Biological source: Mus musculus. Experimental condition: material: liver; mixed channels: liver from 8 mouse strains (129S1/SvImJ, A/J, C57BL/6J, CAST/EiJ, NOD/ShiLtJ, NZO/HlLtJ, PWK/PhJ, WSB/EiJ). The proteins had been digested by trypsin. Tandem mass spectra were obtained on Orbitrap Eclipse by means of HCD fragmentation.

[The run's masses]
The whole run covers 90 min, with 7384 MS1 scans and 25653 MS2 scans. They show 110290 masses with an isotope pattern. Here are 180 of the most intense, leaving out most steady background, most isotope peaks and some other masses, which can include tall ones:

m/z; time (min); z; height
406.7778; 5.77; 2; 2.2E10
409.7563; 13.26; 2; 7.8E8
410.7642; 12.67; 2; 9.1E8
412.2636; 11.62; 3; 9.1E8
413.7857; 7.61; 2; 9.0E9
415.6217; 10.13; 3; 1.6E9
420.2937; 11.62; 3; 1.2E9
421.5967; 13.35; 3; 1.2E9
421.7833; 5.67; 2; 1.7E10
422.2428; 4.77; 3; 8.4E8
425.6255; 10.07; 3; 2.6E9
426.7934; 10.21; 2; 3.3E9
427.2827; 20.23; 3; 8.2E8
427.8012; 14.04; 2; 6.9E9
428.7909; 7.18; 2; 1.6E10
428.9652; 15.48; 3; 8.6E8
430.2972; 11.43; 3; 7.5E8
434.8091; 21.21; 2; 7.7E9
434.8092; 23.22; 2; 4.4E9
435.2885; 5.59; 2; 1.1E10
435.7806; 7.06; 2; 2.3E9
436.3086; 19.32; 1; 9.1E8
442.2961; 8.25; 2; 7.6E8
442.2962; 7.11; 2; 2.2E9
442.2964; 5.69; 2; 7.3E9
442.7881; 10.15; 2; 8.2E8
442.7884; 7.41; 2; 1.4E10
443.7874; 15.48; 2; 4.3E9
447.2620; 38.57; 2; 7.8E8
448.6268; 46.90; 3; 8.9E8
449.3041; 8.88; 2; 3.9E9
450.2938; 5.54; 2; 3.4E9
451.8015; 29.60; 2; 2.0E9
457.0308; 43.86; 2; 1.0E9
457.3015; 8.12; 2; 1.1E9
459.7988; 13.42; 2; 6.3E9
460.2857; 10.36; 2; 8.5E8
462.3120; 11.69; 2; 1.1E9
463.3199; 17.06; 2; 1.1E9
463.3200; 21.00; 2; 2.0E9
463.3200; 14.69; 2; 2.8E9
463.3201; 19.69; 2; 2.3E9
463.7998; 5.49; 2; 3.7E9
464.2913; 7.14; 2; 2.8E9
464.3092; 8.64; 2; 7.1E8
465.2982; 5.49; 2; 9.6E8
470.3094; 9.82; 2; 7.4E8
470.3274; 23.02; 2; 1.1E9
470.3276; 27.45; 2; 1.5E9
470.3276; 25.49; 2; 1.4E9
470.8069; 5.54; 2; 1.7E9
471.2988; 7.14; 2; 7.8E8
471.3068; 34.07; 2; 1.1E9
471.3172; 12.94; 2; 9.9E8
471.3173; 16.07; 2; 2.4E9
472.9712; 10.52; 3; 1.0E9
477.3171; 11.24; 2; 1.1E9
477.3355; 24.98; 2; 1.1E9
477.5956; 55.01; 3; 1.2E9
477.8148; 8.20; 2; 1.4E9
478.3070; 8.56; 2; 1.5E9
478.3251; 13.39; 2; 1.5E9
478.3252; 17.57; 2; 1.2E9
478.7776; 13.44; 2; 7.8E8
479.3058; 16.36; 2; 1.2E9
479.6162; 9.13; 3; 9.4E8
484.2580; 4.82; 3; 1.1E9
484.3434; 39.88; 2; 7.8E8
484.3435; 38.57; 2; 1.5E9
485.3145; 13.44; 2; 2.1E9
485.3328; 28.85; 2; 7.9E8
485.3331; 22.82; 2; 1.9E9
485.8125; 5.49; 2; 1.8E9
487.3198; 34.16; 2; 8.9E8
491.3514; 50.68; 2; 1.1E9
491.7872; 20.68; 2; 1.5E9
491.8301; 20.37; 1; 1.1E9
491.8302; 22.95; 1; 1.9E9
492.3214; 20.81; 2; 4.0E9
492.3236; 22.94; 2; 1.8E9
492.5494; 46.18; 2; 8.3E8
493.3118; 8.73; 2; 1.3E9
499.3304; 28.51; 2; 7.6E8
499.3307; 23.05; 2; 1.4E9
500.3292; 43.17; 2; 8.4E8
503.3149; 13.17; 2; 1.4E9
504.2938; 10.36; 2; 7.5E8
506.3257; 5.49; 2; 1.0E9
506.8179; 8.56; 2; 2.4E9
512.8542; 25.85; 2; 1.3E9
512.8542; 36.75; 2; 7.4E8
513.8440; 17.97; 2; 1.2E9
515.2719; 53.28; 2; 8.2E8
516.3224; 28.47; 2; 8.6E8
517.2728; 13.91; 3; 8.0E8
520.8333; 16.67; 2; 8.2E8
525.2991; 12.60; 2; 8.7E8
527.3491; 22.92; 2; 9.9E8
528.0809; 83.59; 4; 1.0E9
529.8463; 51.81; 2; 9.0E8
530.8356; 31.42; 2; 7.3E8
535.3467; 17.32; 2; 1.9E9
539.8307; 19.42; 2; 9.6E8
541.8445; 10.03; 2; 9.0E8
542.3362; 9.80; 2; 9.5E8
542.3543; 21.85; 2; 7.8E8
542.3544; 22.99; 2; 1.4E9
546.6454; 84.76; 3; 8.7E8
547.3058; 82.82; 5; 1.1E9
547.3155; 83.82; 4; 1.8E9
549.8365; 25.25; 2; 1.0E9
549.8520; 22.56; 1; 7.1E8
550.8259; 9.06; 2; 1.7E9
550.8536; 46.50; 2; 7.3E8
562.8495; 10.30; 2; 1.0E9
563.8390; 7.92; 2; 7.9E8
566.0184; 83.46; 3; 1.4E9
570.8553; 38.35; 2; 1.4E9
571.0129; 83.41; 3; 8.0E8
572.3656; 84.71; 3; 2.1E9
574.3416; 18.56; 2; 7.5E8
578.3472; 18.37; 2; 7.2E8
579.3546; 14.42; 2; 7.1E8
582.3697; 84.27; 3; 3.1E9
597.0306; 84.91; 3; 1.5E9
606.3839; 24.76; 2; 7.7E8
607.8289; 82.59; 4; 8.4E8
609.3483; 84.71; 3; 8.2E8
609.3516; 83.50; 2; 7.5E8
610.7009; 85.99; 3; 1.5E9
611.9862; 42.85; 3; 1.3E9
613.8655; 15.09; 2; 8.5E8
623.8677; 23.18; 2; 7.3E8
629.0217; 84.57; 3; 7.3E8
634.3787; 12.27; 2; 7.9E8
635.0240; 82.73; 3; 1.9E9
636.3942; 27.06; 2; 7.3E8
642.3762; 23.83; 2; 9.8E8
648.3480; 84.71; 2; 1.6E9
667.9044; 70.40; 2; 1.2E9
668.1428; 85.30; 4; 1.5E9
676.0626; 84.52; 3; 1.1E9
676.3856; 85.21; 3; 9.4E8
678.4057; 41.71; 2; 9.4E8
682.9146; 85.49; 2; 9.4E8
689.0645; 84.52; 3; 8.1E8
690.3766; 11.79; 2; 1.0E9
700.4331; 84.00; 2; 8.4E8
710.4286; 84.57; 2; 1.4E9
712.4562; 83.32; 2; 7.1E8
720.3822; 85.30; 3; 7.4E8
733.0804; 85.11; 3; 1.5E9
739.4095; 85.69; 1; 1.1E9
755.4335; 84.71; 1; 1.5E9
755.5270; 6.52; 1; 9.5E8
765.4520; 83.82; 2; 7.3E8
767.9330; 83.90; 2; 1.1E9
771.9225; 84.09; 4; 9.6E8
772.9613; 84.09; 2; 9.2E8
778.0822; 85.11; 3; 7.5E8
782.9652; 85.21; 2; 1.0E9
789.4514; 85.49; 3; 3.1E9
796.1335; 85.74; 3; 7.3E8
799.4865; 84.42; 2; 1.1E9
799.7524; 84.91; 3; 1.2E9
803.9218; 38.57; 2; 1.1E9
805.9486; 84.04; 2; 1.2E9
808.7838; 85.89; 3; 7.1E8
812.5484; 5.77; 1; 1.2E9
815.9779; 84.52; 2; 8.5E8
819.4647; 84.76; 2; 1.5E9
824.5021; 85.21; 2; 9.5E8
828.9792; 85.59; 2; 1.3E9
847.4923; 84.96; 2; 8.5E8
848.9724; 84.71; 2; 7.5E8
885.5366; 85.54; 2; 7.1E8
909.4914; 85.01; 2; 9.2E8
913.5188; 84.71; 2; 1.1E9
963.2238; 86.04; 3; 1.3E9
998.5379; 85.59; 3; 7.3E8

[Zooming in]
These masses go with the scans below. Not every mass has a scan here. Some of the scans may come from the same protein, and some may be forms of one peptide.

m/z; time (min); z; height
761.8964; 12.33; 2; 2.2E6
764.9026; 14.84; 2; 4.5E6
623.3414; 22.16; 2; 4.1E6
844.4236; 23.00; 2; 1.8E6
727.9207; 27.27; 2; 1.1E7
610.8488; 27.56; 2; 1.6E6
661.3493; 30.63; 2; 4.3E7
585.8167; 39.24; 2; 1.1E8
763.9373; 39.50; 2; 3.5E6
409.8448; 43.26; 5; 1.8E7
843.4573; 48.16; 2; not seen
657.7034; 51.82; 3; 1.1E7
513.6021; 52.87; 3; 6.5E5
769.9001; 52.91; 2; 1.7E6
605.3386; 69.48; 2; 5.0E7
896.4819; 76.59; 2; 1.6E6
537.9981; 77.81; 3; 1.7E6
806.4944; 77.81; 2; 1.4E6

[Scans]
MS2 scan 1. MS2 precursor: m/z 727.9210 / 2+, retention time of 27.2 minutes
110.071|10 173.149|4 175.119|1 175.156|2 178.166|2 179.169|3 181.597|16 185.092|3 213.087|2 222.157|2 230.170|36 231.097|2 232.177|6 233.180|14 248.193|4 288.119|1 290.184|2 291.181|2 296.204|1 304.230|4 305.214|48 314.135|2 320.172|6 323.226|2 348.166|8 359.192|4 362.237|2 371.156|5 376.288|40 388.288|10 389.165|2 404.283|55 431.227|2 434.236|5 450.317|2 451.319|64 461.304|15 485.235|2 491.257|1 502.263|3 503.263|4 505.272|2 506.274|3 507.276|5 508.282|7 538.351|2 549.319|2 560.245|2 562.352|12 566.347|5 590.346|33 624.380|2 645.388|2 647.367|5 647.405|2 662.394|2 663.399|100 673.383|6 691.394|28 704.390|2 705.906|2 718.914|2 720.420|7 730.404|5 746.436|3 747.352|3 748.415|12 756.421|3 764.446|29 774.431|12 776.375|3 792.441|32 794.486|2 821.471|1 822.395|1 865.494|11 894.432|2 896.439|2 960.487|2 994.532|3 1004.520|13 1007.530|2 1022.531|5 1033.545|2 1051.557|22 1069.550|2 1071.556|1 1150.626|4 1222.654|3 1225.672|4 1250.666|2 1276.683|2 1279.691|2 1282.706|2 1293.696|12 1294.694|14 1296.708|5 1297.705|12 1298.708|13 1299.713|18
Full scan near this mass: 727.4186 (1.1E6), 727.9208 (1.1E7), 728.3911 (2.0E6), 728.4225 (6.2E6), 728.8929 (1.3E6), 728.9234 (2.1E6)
Marked peaks: y3+ (663.399); y1+ (451.319); b1+ (404.283); tag ion (305.214); a1+ (376.288); b3+ (590.346); b5+ (792.441); y4+ (764.446); b4+ (691.394); y7+ (1051.557); b2+ (461.304); b7+ (1004.520); b5-H2O+ (774.431); a3+ (562.352); y5+ (865.494); b4-H2O+ (673.383); y2+ (566.347); internal PD-CO (185.092); y4-H2O+ (746.436); y6+ (994.532); y2-NH3+ (549.319); prec-H2O++ (718.914); y7-H2O+ (1033.545); internal PD (213.087); internal GETT (389.165); y3-H2O+ (645.388); internal ET (231.097); internal TPD (314.135); internal GET (288.119)
Hits:
1. [+304.2071]-VGETTPDK[+304.2071] - 99%
Source protein: NADH dehydrogenase [ubiquinone] flavoprotein 2, mitochondrial (Ndufv2, Q9D6J6)

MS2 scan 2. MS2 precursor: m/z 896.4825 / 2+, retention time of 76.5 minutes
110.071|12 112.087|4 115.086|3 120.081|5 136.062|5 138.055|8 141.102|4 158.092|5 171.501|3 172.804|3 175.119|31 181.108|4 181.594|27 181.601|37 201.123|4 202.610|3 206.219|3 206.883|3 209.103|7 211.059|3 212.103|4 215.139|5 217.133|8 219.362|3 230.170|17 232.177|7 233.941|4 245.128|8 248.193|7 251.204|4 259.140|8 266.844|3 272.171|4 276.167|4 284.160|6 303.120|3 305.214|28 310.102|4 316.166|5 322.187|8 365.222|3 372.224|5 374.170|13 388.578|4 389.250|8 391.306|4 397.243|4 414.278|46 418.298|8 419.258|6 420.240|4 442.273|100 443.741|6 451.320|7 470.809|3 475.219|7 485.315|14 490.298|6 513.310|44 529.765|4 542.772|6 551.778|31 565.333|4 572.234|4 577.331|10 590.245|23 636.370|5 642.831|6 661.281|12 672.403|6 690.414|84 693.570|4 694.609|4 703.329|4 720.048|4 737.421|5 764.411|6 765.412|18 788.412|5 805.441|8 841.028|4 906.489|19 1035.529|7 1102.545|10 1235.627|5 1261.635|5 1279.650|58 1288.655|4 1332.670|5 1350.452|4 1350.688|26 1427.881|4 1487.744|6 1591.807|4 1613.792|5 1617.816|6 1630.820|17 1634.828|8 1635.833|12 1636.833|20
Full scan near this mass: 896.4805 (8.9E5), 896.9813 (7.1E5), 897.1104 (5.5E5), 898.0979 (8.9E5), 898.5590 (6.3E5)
Marked peaks: b1+ (442.273); y6+ (690.414); y11+ (1279.650); a1+ (414.278); b2+ (513.310); y1+ (175.119); b7++ (551.778); tag ion (305.214); y12+ (1350.688); internal PFETD (590.245); y8+ (906.489); a2+ (485.315); internal PFE (374.170); imm. H (110.071); y5+ (577.331); b7+ (1102.545); internal PF-CO (217.133); y2-NH3+ (259.140); y3+ (389.250); y7+ (805.441); internal PF (245.128); y9+ (1035.529); internal PFET (475.219); y6-H2O+ (672.403); b9-H2O++ (642.831); b7-H2O++ (542.772); y4+ (490.298); y7-NH3+ (788.412); y1-NH3+ (158.092); y11-H2O+ (1261.635); y3-NH3+ (372.224); internal TL (215.139); imm. F (120.081); y12-H2O+ (1332.670); internal APF (316.166); internal PFETDI (703.329); internal IS (201.123); imm. R-NH3 (112.087); y2+ (276.167)
Hits:
1. [+304.2071]-HAPFETDISTLTR - 99%
Source protein: Fructose-1,6-bisphosphatase 1 (Fbp1, Q9QXD6)

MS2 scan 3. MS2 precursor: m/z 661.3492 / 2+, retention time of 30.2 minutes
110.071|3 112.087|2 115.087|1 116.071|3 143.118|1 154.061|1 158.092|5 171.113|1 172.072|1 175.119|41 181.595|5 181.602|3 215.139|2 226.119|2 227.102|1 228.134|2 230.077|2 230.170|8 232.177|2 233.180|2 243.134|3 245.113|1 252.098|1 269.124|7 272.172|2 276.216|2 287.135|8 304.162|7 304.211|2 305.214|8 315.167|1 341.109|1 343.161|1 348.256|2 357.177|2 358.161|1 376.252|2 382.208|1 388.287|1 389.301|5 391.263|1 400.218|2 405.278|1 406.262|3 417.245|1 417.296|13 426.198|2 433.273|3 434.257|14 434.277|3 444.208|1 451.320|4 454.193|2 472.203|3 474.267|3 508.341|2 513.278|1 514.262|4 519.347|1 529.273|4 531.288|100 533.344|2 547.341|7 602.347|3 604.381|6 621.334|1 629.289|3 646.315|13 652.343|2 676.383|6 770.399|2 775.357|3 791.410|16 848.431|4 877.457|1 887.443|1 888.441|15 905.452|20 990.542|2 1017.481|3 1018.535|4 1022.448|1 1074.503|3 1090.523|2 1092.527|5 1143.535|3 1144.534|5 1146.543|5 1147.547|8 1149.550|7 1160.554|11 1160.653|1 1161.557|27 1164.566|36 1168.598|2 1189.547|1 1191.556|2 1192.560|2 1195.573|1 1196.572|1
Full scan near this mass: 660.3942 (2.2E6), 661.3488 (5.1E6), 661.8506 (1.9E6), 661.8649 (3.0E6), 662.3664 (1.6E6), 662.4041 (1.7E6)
Marked peaks: y5+ (531.288); y1+ (175.119); b6+ (905.452); b4+ (791.410); y8+ (888.441); b1+ (434.257); y6+ (646.315); tag ion (305.214); y2-NH3+ (287.135); y2+ (304.162); b2+ (547.341); b3+ (676.383); y1-NH3+ (158.092); b7+ (1018.535); y5-NH3+ (514.262); b5+ (848.431); y7+ (775.357); internal LE (243.134); y4+ (474.267); a1+ (406.262); y6-NH3+ (629.289); imm. R-NH3 (112.087); internal DGG (230.077); internal LE-CO (215.139); internal GGL (228.134); a7+ (990.542); y3-NH3+ (400.218); internal GGLE (357.177); prec-H2O++ (652.343); internal DGGL (343.161); a2+ (519.347); a6+ (877.457); internal LED (358.161); b6-H2O+ (887.443); y3+ (417.245); y5-H2O+ (513.278); internal GL-CO (143.118); internal GL (171.113)
Hits:
1. [+304.2071]-ELEDGGLER - 99%
Source protein: Epoxide hydrolase 1 (Ephx1, Q9D379)

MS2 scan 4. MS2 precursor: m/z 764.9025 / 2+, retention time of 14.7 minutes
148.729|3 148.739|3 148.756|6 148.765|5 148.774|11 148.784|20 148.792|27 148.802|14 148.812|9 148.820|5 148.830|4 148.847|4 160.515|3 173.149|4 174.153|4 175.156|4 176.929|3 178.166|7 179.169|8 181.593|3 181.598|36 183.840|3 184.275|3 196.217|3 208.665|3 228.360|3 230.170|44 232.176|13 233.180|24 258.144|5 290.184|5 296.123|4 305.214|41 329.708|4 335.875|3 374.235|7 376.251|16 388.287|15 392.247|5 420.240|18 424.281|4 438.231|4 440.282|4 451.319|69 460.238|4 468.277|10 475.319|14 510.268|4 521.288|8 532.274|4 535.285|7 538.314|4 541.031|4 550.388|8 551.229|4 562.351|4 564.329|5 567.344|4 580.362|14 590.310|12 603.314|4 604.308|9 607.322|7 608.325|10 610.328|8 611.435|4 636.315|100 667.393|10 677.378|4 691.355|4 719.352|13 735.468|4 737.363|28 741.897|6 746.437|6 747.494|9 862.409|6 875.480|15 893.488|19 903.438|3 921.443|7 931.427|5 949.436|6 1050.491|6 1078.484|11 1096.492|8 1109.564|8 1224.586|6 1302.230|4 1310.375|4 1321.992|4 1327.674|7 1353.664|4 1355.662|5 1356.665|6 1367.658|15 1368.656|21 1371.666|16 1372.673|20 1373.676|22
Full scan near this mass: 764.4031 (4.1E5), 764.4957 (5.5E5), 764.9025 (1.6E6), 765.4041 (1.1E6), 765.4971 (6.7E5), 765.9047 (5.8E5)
Marked peaks: b3+ (636.315); y1+ (451.319); tag ion (305.214); y5+ (893.488); b1+ (420.240); y5-H2O+ (875.480); y2+ (580.362); b7+ (1078.484); y3+ (667.393); a3+ (608.325); y7+ (1109.564); b2+ (521.288); a6+ (921.443); b5+ (862.409); y4-H2O+ (746.437); a7+ (1050.491); b6+ (949.436); b6-H2O+ (931.427); a1+ (392.247); y2-H2O+ (562.351)
Hits:
1. [+304.2071]-S[+27.9949]TDEPSEK[+304.2071] - 75%
2. [+304.2071]-ST[+27.9949]DEPSEK[+304.2071] - 10%
Source protein: Fructose-1,6-bisphosphatase 1 (Fbp1, Q9QXD6)

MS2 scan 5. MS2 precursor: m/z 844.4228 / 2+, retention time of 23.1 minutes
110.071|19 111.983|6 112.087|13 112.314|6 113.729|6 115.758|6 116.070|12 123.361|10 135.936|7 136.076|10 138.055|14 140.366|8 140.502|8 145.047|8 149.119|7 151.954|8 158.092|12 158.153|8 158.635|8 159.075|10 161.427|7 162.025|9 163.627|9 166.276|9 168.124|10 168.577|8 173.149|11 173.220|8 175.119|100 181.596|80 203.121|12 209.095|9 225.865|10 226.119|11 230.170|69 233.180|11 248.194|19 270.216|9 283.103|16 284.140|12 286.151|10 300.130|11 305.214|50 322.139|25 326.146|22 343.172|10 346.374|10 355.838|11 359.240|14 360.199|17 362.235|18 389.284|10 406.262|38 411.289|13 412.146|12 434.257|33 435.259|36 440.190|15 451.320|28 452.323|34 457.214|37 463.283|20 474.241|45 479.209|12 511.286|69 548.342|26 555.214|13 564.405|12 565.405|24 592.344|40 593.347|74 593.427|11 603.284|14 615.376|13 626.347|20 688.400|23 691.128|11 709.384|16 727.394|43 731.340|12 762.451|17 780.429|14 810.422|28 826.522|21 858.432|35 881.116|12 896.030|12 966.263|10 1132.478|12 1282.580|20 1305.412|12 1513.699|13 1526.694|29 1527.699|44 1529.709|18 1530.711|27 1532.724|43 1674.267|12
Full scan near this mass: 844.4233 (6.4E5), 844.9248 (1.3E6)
Marked peaks: y1+ (175.119); tag ion (305.214); y4+ (474.241); b4+ (727.394); b1+ (406.262); y4-NH3+ (457.214); b5+ (858.432); internal GYT (322.139); b3+ (626.347); b2+ (463.283); y11+ (1282.580); y3+ (360.199); b4-H2O+ (709.384); y5+ (603.284); imm. R-NH3 (112.087); y1-NH3+ (158.092); y6+ (731.340); internal NGQ (300.130); y2-NH3+ (286.151); y3-NH3+ (343.172); imm. Y (136.076)
Hits:
1. [+304.2071]-TGYTMVQENGQR - 99%
Source protein: RNA-binding protein 47 (Rbm47, Q91WT8)

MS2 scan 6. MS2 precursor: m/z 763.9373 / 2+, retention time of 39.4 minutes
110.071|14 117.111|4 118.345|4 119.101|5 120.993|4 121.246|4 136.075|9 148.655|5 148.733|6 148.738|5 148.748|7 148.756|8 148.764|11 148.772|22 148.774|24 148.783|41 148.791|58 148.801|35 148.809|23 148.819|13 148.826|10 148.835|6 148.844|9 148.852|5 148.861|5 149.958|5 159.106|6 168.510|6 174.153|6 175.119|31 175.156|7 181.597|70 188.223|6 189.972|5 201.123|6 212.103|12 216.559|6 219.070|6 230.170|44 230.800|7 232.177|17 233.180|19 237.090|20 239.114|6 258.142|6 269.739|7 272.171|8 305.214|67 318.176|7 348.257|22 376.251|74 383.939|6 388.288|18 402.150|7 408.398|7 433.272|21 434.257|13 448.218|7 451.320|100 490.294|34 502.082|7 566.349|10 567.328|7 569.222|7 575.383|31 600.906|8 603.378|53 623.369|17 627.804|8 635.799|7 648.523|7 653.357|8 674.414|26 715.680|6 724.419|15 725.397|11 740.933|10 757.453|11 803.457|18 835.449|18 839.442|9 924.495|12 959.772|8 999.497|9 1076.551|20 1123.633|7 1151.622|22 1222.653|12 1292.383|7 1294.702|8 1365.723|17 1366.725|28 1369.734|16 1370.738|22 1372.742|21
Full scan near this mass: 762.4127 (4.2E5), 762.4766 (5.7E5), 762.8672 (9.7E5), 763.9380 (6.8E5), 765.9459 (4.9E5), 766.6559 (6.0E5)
Marked peaks: y1+ (451.320); b1+ (376.251); tag ion (305.214); b4+ (603.378); b3+ (490.294); a4+ (575.383); b5+ (674.414); y9+ (1151.622); a1+ (348.257); b2+ (433.272); b9+ (1076.551); b6+ (803.457); y5-H2O+ (835.449); y3+ (623.369); y4+ (724.419); y6+ (924.495); y2+ (566.349)
Hits:
1. [+304.2071]-AGGLAT[+27.9949]TGDK[+304.2071] - 90%
Source protein: Fructose-1,6-bisphosphatase 1 (Fbp1, Q9QXD6)

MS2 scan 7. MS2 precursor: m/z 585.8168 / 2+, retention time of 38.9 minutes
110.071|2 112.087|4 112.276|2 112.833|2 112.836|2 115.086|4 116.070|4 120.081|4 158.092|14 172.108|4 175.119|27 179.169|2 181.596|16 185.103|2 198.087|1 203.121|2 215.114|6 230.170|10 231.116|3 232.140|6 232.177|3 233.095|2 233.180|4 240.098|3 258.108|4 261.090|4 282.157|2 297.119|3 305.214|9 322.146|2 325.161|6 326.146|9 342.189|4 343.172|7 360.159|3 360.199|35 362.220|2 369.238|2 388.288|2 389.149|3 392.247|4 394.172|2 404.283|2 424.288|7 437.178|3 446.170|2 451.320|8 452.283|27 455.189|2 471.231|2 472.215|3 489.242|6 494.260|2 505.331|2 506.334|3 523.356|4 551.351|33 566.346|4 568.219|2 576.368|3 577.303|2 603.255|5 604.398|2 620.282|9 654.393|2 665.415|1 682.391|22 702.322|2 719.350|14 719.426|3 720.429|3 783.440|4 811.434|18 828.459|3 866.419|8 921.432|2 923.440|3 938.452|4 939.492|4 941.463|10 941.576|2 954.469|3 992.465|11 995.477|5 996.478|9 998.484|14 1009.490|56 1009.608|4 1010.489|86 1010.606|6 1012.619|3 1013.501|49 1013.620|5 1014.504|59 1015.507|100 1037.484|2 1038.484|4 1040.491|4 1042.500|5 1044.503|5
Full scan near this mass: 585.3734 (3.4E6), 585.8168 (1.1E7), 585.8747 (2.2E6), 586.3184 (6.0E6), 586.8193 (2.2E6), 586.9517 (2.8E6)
Marked peaks: y3+ (360.199); b2+ (551.351); b1+ (452.283); y1+ (175.119); b3+ (682.391); b4+ (811.434); y6+ (719.350); y1-NH3+ (158.092); y5+ (620.282); tag ion (305.214); y3-NH3+ (343.172); a1+ (424.288); y2-NH3+ (215.114); y4+ (489.242); y2+ (232.140); y5-NH3+ (603.255); a4+ (783.440); a2+ (523.356); imm. R-NH3 (112.087); b5+ (939.492); imm. F (120.081); y3-H2O+ (342.189); internal MEQ (389.149); y4-NH3+ (472.215); internal VME (360.159); y6-NH3+ (702.322); prec-NH3++ (577.303); internal MEQG (446.170); a3+ (654.393); y4-H2O+ (471.231)
Hits:
1. [+304.2071]-FVMEQGR - 99%
Source protein: Fructose-1,6-bisphosphatase 1 (Fbp1, Q9QXD6)

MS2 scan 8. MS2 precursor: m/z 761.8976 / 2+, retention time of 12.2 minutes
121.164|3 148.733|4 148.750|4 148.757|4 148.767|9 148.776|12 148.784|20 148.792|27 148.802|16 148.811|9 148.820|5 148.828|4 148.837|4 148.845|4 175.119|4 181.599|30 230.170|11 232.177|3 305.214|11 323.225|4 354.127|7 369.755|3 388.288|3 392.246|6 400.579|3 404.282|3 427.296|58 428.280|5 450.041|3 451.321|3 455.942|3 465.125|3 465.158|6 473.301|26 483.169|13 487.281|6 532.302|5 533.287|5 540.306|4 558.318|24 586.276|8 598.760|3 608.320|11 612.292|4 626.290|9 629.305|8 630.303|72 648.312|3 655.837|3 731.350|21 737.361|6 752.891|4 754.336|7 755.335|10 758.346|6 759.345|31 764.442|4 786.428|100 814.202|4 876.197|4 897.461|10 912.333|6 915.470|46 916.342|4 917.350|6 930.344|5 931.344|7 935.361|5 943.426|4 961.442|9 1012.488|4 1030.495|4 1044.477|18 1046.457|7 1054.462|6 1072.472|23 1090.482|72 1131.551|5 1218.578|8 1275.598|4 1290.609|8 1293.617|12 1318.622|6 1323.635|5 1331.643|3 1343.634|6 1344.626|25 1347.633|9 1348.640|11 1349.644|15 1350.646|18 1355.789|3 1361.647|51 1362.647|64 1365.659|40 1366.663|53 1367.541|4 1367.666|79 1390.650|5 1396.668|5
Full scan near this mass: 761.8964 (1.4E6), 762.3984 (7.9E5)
Marked peaks: y5+ (915.470); b4+ (759.345); b7+ (1072.472); a4+ (731.350); a7+ (1044.477); b3+ (608.320); tag ion (305.214); y5-H2O+ (897.461); b1+ (392.246); b7-H2O+ (1054.462); y7+ (1131.551); y6-H2O+ (1012.488); y6+ (1030.495); prec-H2O++ (752.891); y4+ (764.442); b6+ (943.426); y1+ (451.321)
Hits:
1. [+304.2071]-STDEPSEK[+304.2071] with a sodium ion in place of a proton (+21.982 Da) (unlocalised) - 40%
Source protein: Fructose-1,6-bisphosphatase 1 (Fbp1, Q9QXD6), if the peptide is right

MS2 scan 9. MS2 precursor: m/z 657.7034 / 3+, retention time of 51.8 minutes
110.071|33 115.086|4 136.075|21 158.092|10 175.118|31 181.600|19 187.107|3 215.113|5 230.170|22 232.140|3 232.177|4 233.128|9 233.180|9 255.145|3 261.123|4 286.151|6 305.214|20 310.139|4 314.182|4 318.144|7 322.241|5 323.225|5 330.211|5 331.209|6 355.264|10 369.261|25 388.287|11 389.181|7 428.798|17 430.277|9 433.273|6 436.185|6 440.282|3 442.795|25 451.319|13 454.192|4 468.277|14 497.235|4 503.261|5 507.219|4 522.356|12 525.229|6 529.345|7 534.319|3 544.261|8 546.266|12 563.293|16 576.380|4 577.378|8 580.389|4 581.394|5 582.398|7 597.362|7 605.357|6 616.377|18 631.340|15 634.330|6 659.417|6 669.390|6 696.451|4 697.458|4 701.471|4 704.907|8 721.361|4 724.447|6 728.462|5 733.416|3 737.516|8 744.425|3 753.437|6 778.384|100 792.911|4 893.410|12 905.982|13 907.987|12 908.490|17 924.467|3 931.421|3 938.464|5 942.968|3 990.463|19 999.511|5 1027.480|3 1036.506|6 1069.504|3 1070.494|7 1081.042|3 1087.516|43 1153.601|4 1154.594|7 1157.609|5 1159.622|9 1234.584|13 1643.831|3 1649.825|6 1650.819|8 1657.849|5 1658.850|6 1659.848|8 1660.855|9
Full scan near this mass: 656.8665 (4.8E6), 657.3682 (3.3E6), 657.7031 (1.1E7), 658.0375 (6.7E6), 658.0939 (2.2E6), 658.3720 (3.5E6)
Marked peaks: y8+ (778.384); y11+ (1087.516); y1+ (175.118); b1++ (369.261); b2++ (442.795); imm. Y (136.075); tag ion (305.214); y10+ (990.463); y5+ (563.293); y12+ (1234.584); y5-NH3+ (546.266); y9+ (893.410); y1-NH3+ (158.092); internal PY-CO (233.128); y11++ (544.261); b8++ (704.907); b1+ (737.516); internal PYG (318.144); internal APYG (389.181); b5++ (597.362); y11-NH3+ (1070.494); internal PPDGSA (525.229); y6+ (634.330); b7++ (669.390); b9++ (753.437); y3-NH3+ (286.151); internal PY (261.123); internal PPDGS (454.192); y7+ (721.361); internal PPD (310.139); y11-H2O+ (1069.504); b9-H2O++ (744.425)
Hits:
1. [+304.2071]-K[+304.2071]FPPDGSAPYGAR - 98%
Source protein: Fructose-1,6-bisphosphatase 1 (Fbp1, Q9QXD6)

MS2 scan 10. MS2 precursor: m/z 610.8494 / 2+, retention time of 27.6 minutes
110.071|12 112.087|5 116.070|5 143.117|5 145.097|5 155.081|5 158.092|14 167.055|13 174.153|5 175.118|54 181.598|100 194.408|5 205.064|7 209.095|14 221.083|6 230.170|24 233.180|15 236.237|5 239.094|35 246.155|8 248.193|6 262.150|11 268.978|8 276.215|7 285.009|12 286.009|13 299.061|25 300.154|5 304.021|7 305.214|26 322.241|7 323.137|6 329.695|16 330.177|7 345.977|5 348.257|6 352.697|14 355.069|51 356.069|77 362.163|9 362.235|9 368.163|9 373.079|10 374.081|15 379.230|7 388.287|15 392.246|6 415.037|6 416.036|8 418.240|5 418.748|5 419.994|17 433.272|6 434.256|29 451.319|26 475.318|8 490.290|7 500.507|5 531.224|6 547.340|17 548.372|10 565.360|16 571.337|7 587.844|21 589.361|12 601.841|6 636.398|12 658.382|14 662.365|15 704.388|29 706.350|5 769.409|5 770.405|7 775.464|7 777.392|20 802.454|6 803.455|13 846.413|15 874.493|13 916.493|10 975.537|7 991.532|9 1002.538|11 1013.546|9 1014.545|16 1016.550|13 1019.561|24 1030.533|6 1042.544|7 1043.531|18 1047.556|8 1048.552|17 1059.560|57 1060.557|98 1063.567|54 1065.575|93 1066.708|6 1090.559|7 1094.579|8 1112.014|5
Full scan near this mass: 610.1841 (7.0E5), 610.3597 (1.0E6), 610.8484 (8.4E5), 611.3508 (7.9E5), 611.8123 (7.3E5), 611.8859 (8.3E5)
Marked peaks: y1+ (175.118); b4+ (704.388); tag ion (305.214); y1-NH3+ (158.092); b6+ (874.493); b5+ (803.455); b3+ (589.361); b1+ (362.235); b2+ (475.318); y2+ (246.155); a5+ (775.464); b7+ (975.537); y3-NH3+ (330.177); prec-H2O++ (601.841); y4+ (418.240); imm. R-NH3 (112.087)
Hits:
1. [+304.2071]-GLNS[+27.9949]VATAR - 40%
Source protein: Epoxide hydrolase 1 (Ephx1, Q9D379), if the peptide is right

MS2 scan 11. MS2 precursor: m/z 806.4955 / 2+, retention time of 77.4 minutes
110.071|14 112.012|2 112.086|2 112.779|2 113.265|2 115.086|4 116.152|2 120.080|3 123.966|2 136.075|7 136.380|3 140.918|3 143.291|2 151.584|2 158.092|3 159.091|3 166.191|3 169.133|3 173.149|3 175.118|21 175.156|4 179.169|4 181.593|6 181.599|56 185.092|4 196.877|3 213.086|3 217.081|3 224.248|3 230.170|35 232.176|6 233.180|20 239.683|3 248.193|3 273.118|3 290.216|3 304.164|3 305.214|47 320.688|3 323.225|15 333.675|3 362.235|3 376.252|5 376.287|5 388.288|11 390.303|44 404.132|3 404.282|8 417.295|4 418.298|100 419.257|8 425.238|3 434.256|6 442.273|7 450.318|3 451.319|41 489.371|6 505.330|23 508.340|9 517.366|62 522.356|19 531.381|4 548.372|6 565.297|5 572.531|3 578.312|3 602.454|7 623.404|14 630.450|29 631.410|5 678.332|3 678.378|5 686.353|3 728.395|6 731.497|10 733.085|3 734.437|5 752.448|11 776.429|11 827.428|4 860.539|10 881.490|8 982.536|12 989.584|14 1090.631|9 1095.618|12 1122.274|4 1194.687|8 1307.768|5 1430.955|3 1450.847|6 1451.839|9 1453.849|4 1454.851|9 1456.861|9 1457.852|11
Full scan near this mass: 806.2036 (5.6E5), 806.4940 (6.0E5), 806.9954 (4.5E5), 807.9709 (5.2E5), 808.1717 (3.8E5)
Marked peaks: b1+ (418.298); b2+ (517.366); tag ion (305.214); a1+ (390.303); y1+ (451.319); b3+ (630.450); y2-NH3+ (505.330); y2+ (522.356); b6+ (989.584); y3+ (623.404); y6+ (982.536); y7+ (1095.618); y4+ (752.448); b4+ (731.497); b5+ (860.539); b7+ (1090.631); y5+ (881.490); y8+ (1194.687); a3+ (602.454); a2+ (489.371); y4-H2O+ (734.437)
Hits:
1. [+304.2071]-LVITEETAK[+304.2071] - 99%
Source protein: Phenylalanine--tRNA ligase beta subunit (Farsb, Q9WUA2)

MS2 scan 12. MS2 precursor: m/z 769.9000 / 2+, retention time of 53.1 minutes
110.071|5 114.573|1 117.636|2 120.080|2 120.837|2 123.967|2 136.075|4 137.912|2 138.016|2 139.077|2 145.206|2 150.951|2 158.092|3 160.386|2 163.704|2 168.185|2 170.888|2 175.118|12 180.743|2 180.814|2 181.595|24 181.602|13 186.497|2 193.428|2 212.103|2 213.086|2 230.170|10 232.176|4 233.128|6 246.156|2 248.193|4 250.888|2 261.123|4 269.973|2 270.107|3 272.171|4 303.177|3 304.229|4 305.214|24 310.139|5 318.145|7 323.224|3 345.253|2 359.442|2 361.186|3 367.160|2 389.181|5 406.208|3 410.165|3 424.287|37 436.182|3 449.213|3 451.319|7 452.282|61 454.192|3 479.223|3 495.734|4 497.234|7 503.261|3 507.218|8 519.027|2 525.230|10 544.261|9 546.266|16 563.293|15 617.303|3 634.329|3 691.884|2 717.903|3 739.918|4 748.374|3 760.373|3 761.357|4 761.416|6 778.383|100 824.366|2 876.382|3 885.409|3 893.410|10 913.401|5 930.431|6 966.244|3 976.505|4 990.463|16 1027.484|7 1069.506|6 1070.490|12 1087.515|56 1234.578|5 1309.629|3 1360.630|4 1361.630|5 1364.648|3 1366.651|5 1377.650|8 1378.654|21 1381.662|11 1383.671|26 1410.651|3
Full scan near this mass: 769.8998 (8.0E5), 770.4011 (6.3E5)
Relative to scan 9, the neutral mass is about 432.30 Da lighter. Recurring here: that scan's y1+, y5+, y6+, y8+, y9+, y10+, y11+ and y11++.
Marked peaks: y8+ (778.383); b1+ (452.282); y11+ (1087.515); a1+ (424.287); tag ion (305.214); y10+ (990.463); y5-NH3+ (546.266); y5+ (563.293); y11-NH3+ (1070.490); y1+ (175.118); y9+ (893.410); internal PPDGSA (525.230); y11++ (544.261); internal PYG (318.145); internal PY-CO (233.128); b4+ (761.416); y11-H2O+ (1069.506); internal APYG (389.181); internal PPD (310.139); b7+ (976.505); internal PY (261.123); imm. Y (136.075); y10++ (495.734); y8-NH3+ (761.357); y8-H2O+ (760.373); internal PPDGS (454.192); y1-NH3+ (158.092); y6+ (634.329); y7++ (361.186); y4-NH3+ (449.213); y3+ (303.177); internal PDG (270.107); y9-NH3+ (876.382); y6-NH3+ (617.303); internal PPDG (367.160); internal PD (213.086); imm. F (120.080); y2+ (246.156)
Hits:
1. [+304.2071]-FPPDGSAPYGAR - 99%
Source protein: Fructose-1,6-bisphosphatase 1 (Fbp1, Q9QXD6)

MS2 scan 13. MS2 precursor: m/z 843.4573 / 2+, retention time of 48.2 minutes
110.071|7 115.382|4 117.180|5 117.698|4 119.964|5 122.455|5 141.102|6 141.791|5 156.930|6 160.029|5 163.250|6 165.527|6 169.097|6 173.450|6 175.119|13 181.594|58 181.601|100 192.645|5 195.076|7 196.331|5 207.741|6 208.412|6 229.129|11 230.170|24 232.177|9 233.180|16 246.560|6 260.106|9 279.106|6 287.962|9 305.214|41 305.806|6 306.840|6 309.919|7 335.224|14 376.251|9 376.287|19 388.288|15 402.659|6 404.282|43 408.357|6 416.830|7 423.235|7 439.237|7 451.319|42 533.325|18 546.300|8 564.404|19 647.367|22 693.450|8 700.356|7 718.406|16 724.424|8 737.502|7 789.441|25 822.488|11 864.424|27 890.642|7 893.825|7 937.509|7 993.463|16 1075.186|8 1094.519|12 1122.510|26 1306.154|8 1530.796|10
Marked peaks: b1+ (404.282); y1+ (451.319); tag ion (305.214); b5+ (864.424); b7+ (1122.510); a1+ (376.287); y2+ (564.404); b2+ (533.325); b6+ (993.463); a7+ (1094.519); y4+ (822.488); y3+ (693.450); y5+ (937.509)
Hits:
1. [+304.2071]-VETS[+27.9949]DEEIK[+304.2071] - 50%
2. [+304.2071]-VET[+27.9949]SDEEIK[+304.2071] - 40%
Source protein: Epoxide hydrolase 1 (Ephx1, Q9D379)

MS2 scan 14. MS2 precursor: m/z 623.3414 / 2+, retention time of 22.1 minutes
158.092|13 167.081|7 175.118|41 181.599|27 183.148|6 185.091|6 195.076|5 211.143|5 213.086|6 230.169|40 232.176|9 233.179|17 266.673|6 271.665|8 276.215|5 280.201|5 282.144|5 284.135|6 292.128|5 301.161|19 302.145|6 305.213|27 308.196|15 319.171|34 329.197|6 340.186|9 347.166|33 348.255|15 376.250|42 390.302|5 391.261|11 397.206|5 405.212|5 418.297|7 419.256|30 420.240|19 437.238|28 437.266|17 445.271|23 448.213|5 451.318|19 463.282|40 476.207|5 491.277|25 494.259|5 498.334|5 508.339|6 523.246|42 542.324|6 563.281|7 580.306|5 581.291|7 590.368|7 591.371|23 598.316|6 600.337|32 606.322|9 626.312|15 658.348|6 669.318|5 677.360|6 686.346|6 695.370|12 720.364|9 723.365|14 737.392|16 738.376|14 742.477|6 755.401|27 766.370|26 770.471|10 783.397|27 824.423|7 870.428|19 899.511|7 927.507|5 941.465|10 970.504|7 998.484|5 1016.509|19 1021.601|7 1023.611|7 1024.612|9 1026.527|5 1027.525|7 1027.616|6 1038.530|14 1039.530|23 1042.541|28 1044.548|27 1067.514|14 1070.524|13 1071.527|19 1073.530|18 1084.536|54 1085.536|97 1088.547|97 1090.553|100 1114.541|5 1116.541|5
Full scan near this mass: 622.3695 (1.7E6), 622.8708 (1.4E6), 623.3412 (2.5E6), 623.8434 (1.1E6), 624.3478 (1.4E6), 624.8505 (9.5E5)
Marked peaks: b1+ (376.250); y1+ (175.118); b2+ (463.282); y3+ (347.166); tag ion (305.213); y7+ (783.397); y7-NH3+ (766.370); b2-H2O+ (445.271); y8+ (870.428); a1+ (348.255); y1-NH3+ (158.092); b5+ (770.471); b6+ (899.511); a5+ (742.477); b3-H2O+ (542.324); y6+ (686.346); y4+ (476.207); y6-NH3+ (669.318)
Hits:
1. [+304.2071]-ASPPLEGS[+27.9949]R - 55%
Source protein: Epoxide hydrolase 1 (Ephx1, Q9D379), if the peptide is right

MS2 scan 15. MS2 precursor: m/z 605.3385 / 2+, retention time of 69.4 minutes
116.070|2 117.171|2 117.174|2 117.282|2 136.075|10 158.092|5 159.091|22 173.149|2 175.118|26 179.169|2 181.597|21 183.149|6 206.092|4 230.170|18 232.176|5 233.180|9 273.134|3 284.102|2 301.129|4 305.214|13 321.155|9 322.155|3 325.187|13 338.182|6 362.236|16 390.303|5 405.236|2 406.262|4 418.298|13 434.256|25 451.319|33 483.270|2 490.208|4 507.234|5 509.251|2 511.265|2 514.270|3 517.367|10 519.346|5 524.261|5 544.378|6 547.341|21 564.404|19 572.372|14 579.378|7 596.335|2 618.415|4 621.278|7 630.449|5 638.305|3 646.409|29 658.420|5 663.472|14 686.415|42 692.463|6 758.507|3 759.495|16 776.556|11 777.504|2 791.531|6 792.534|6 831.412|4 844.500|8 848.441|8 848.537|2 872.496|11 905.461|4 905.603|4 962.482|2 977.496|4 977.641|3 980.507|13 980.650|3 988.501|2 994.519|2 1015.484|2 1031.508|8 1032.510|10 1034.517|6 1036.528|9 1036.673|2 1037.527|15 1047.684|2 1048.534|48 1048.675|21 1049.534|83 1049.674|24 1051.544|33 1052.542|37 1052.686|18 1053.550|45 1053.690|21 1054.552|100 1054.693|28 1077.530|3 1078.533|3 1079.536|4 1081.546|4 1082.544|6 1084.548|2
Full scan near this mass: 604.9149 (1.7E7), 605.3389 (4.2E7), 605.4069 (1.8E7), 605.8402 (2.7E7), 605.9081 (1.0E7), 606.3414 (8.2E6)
Marked peaks: b4+ (686.415); y1+ (175.118); imm. W (159.091); b1+ (362.236); b3+ (572.372); tag ion (305.214); b5+ (872.496); imm. Y (136.075); y2-NH3+ (321.155); y6+ (848.441); a5+ (844.500); y4-NH3+ (621.278); a3+ (544.378); y2+ (338.182); y3+ (524.261); y3-NH3+ (507.234); y1-NH3+ (158.092); a4+ (658.420); y6-NH3+ (831.412); y4+ (638.305); prec-H2O++ (596.335)
Hits:
1. [+304.2071]-GPLNWYR - 98%
Source protein: Bifunctional epoxide hydrolase 2 (Ephx2, P34914)

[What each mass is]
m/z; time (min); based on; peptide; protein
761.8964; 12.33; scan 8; [+304.2071]-STDEPSEK[+304.2071] with a sodium ion in place of a proton (+21.982 Da) (unlocalised) (only a guess); Fbp1, if the peptide is right
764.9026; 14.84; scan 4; [+304.2071]-S[+27.9949]TDEPSEK[+304.2071] (site uncertain); Fbp1
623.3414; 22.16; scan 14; [+304.2071]-ASPPLEGS[+27.9949]R (uncertain); Ephx1, if the peptide is right
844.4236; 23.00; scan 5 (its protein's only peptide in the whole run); [+304.2071]-TGYTMVQENGQR; Rbm47 (rests on one peptide)
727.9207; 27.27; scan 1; [+304.2071]-VGETTPDK[+304.2071]; Ndufv2
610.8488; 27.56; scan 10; [+304.2071]-GLNS[+27.9949]VATAR (only a guess); Ephx1, if the peptide is right
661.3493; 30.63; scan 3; [+304.2071]-ELEDGGLER; Ephx1
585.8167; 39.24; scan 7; [+304.2071]-FVMEQGR; Fbp1
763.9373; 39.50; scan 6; [+304.2071]-AGGLAT[+27.9949]TGDK[+304.2071]; Fbp1
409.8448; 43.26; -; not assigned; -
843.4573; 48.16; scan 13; [+304.2071]-VETS[+27.9949]DEEIK[+304.2071] (site uncertain); Ephx1
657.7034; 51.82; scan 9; [+304.2071]-K[+304.2071]FPPDGSAPYGAR; Fbp1
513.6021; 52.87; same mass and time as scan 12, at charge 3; [+304.2071]-FPPDGSAPYGAR; Fbp1
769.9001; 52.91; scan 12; [+304.2071]-FPPDGSAPYGAR; Fbp1
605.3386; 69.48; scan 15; [+304.2071]-GPLNWYR; Ephx2
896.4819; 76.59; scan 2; [+304.2071]-HAPFETDISTLTR; Fbp1
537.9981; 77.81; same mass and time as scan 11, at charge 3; [+304.2071]-LVITEETAK[+304.2071]; Farsb
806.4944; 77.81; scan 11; [+304.2071]-LVITEETAK[+304.2071]; Farsb

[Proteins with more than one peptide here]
- Scans 2, 4, 6, 7, 9 and 12: 6 peptides of Fructose-1,6-bisphosphatase 1 (Fbp1, Q9QXD6). These scans cover residues 4-23, 144-151, 232-244 and 292-301 of its 338 residues. Scan 8 may belong here too.
- Scans 3 and 13: 2 peptides of Epoxide hydrolase 1 (Ephx1, Q9D379). These scans cover residues 53-61 and 339-347 of its 455 residues. Scans 10 and 14 may belong here too.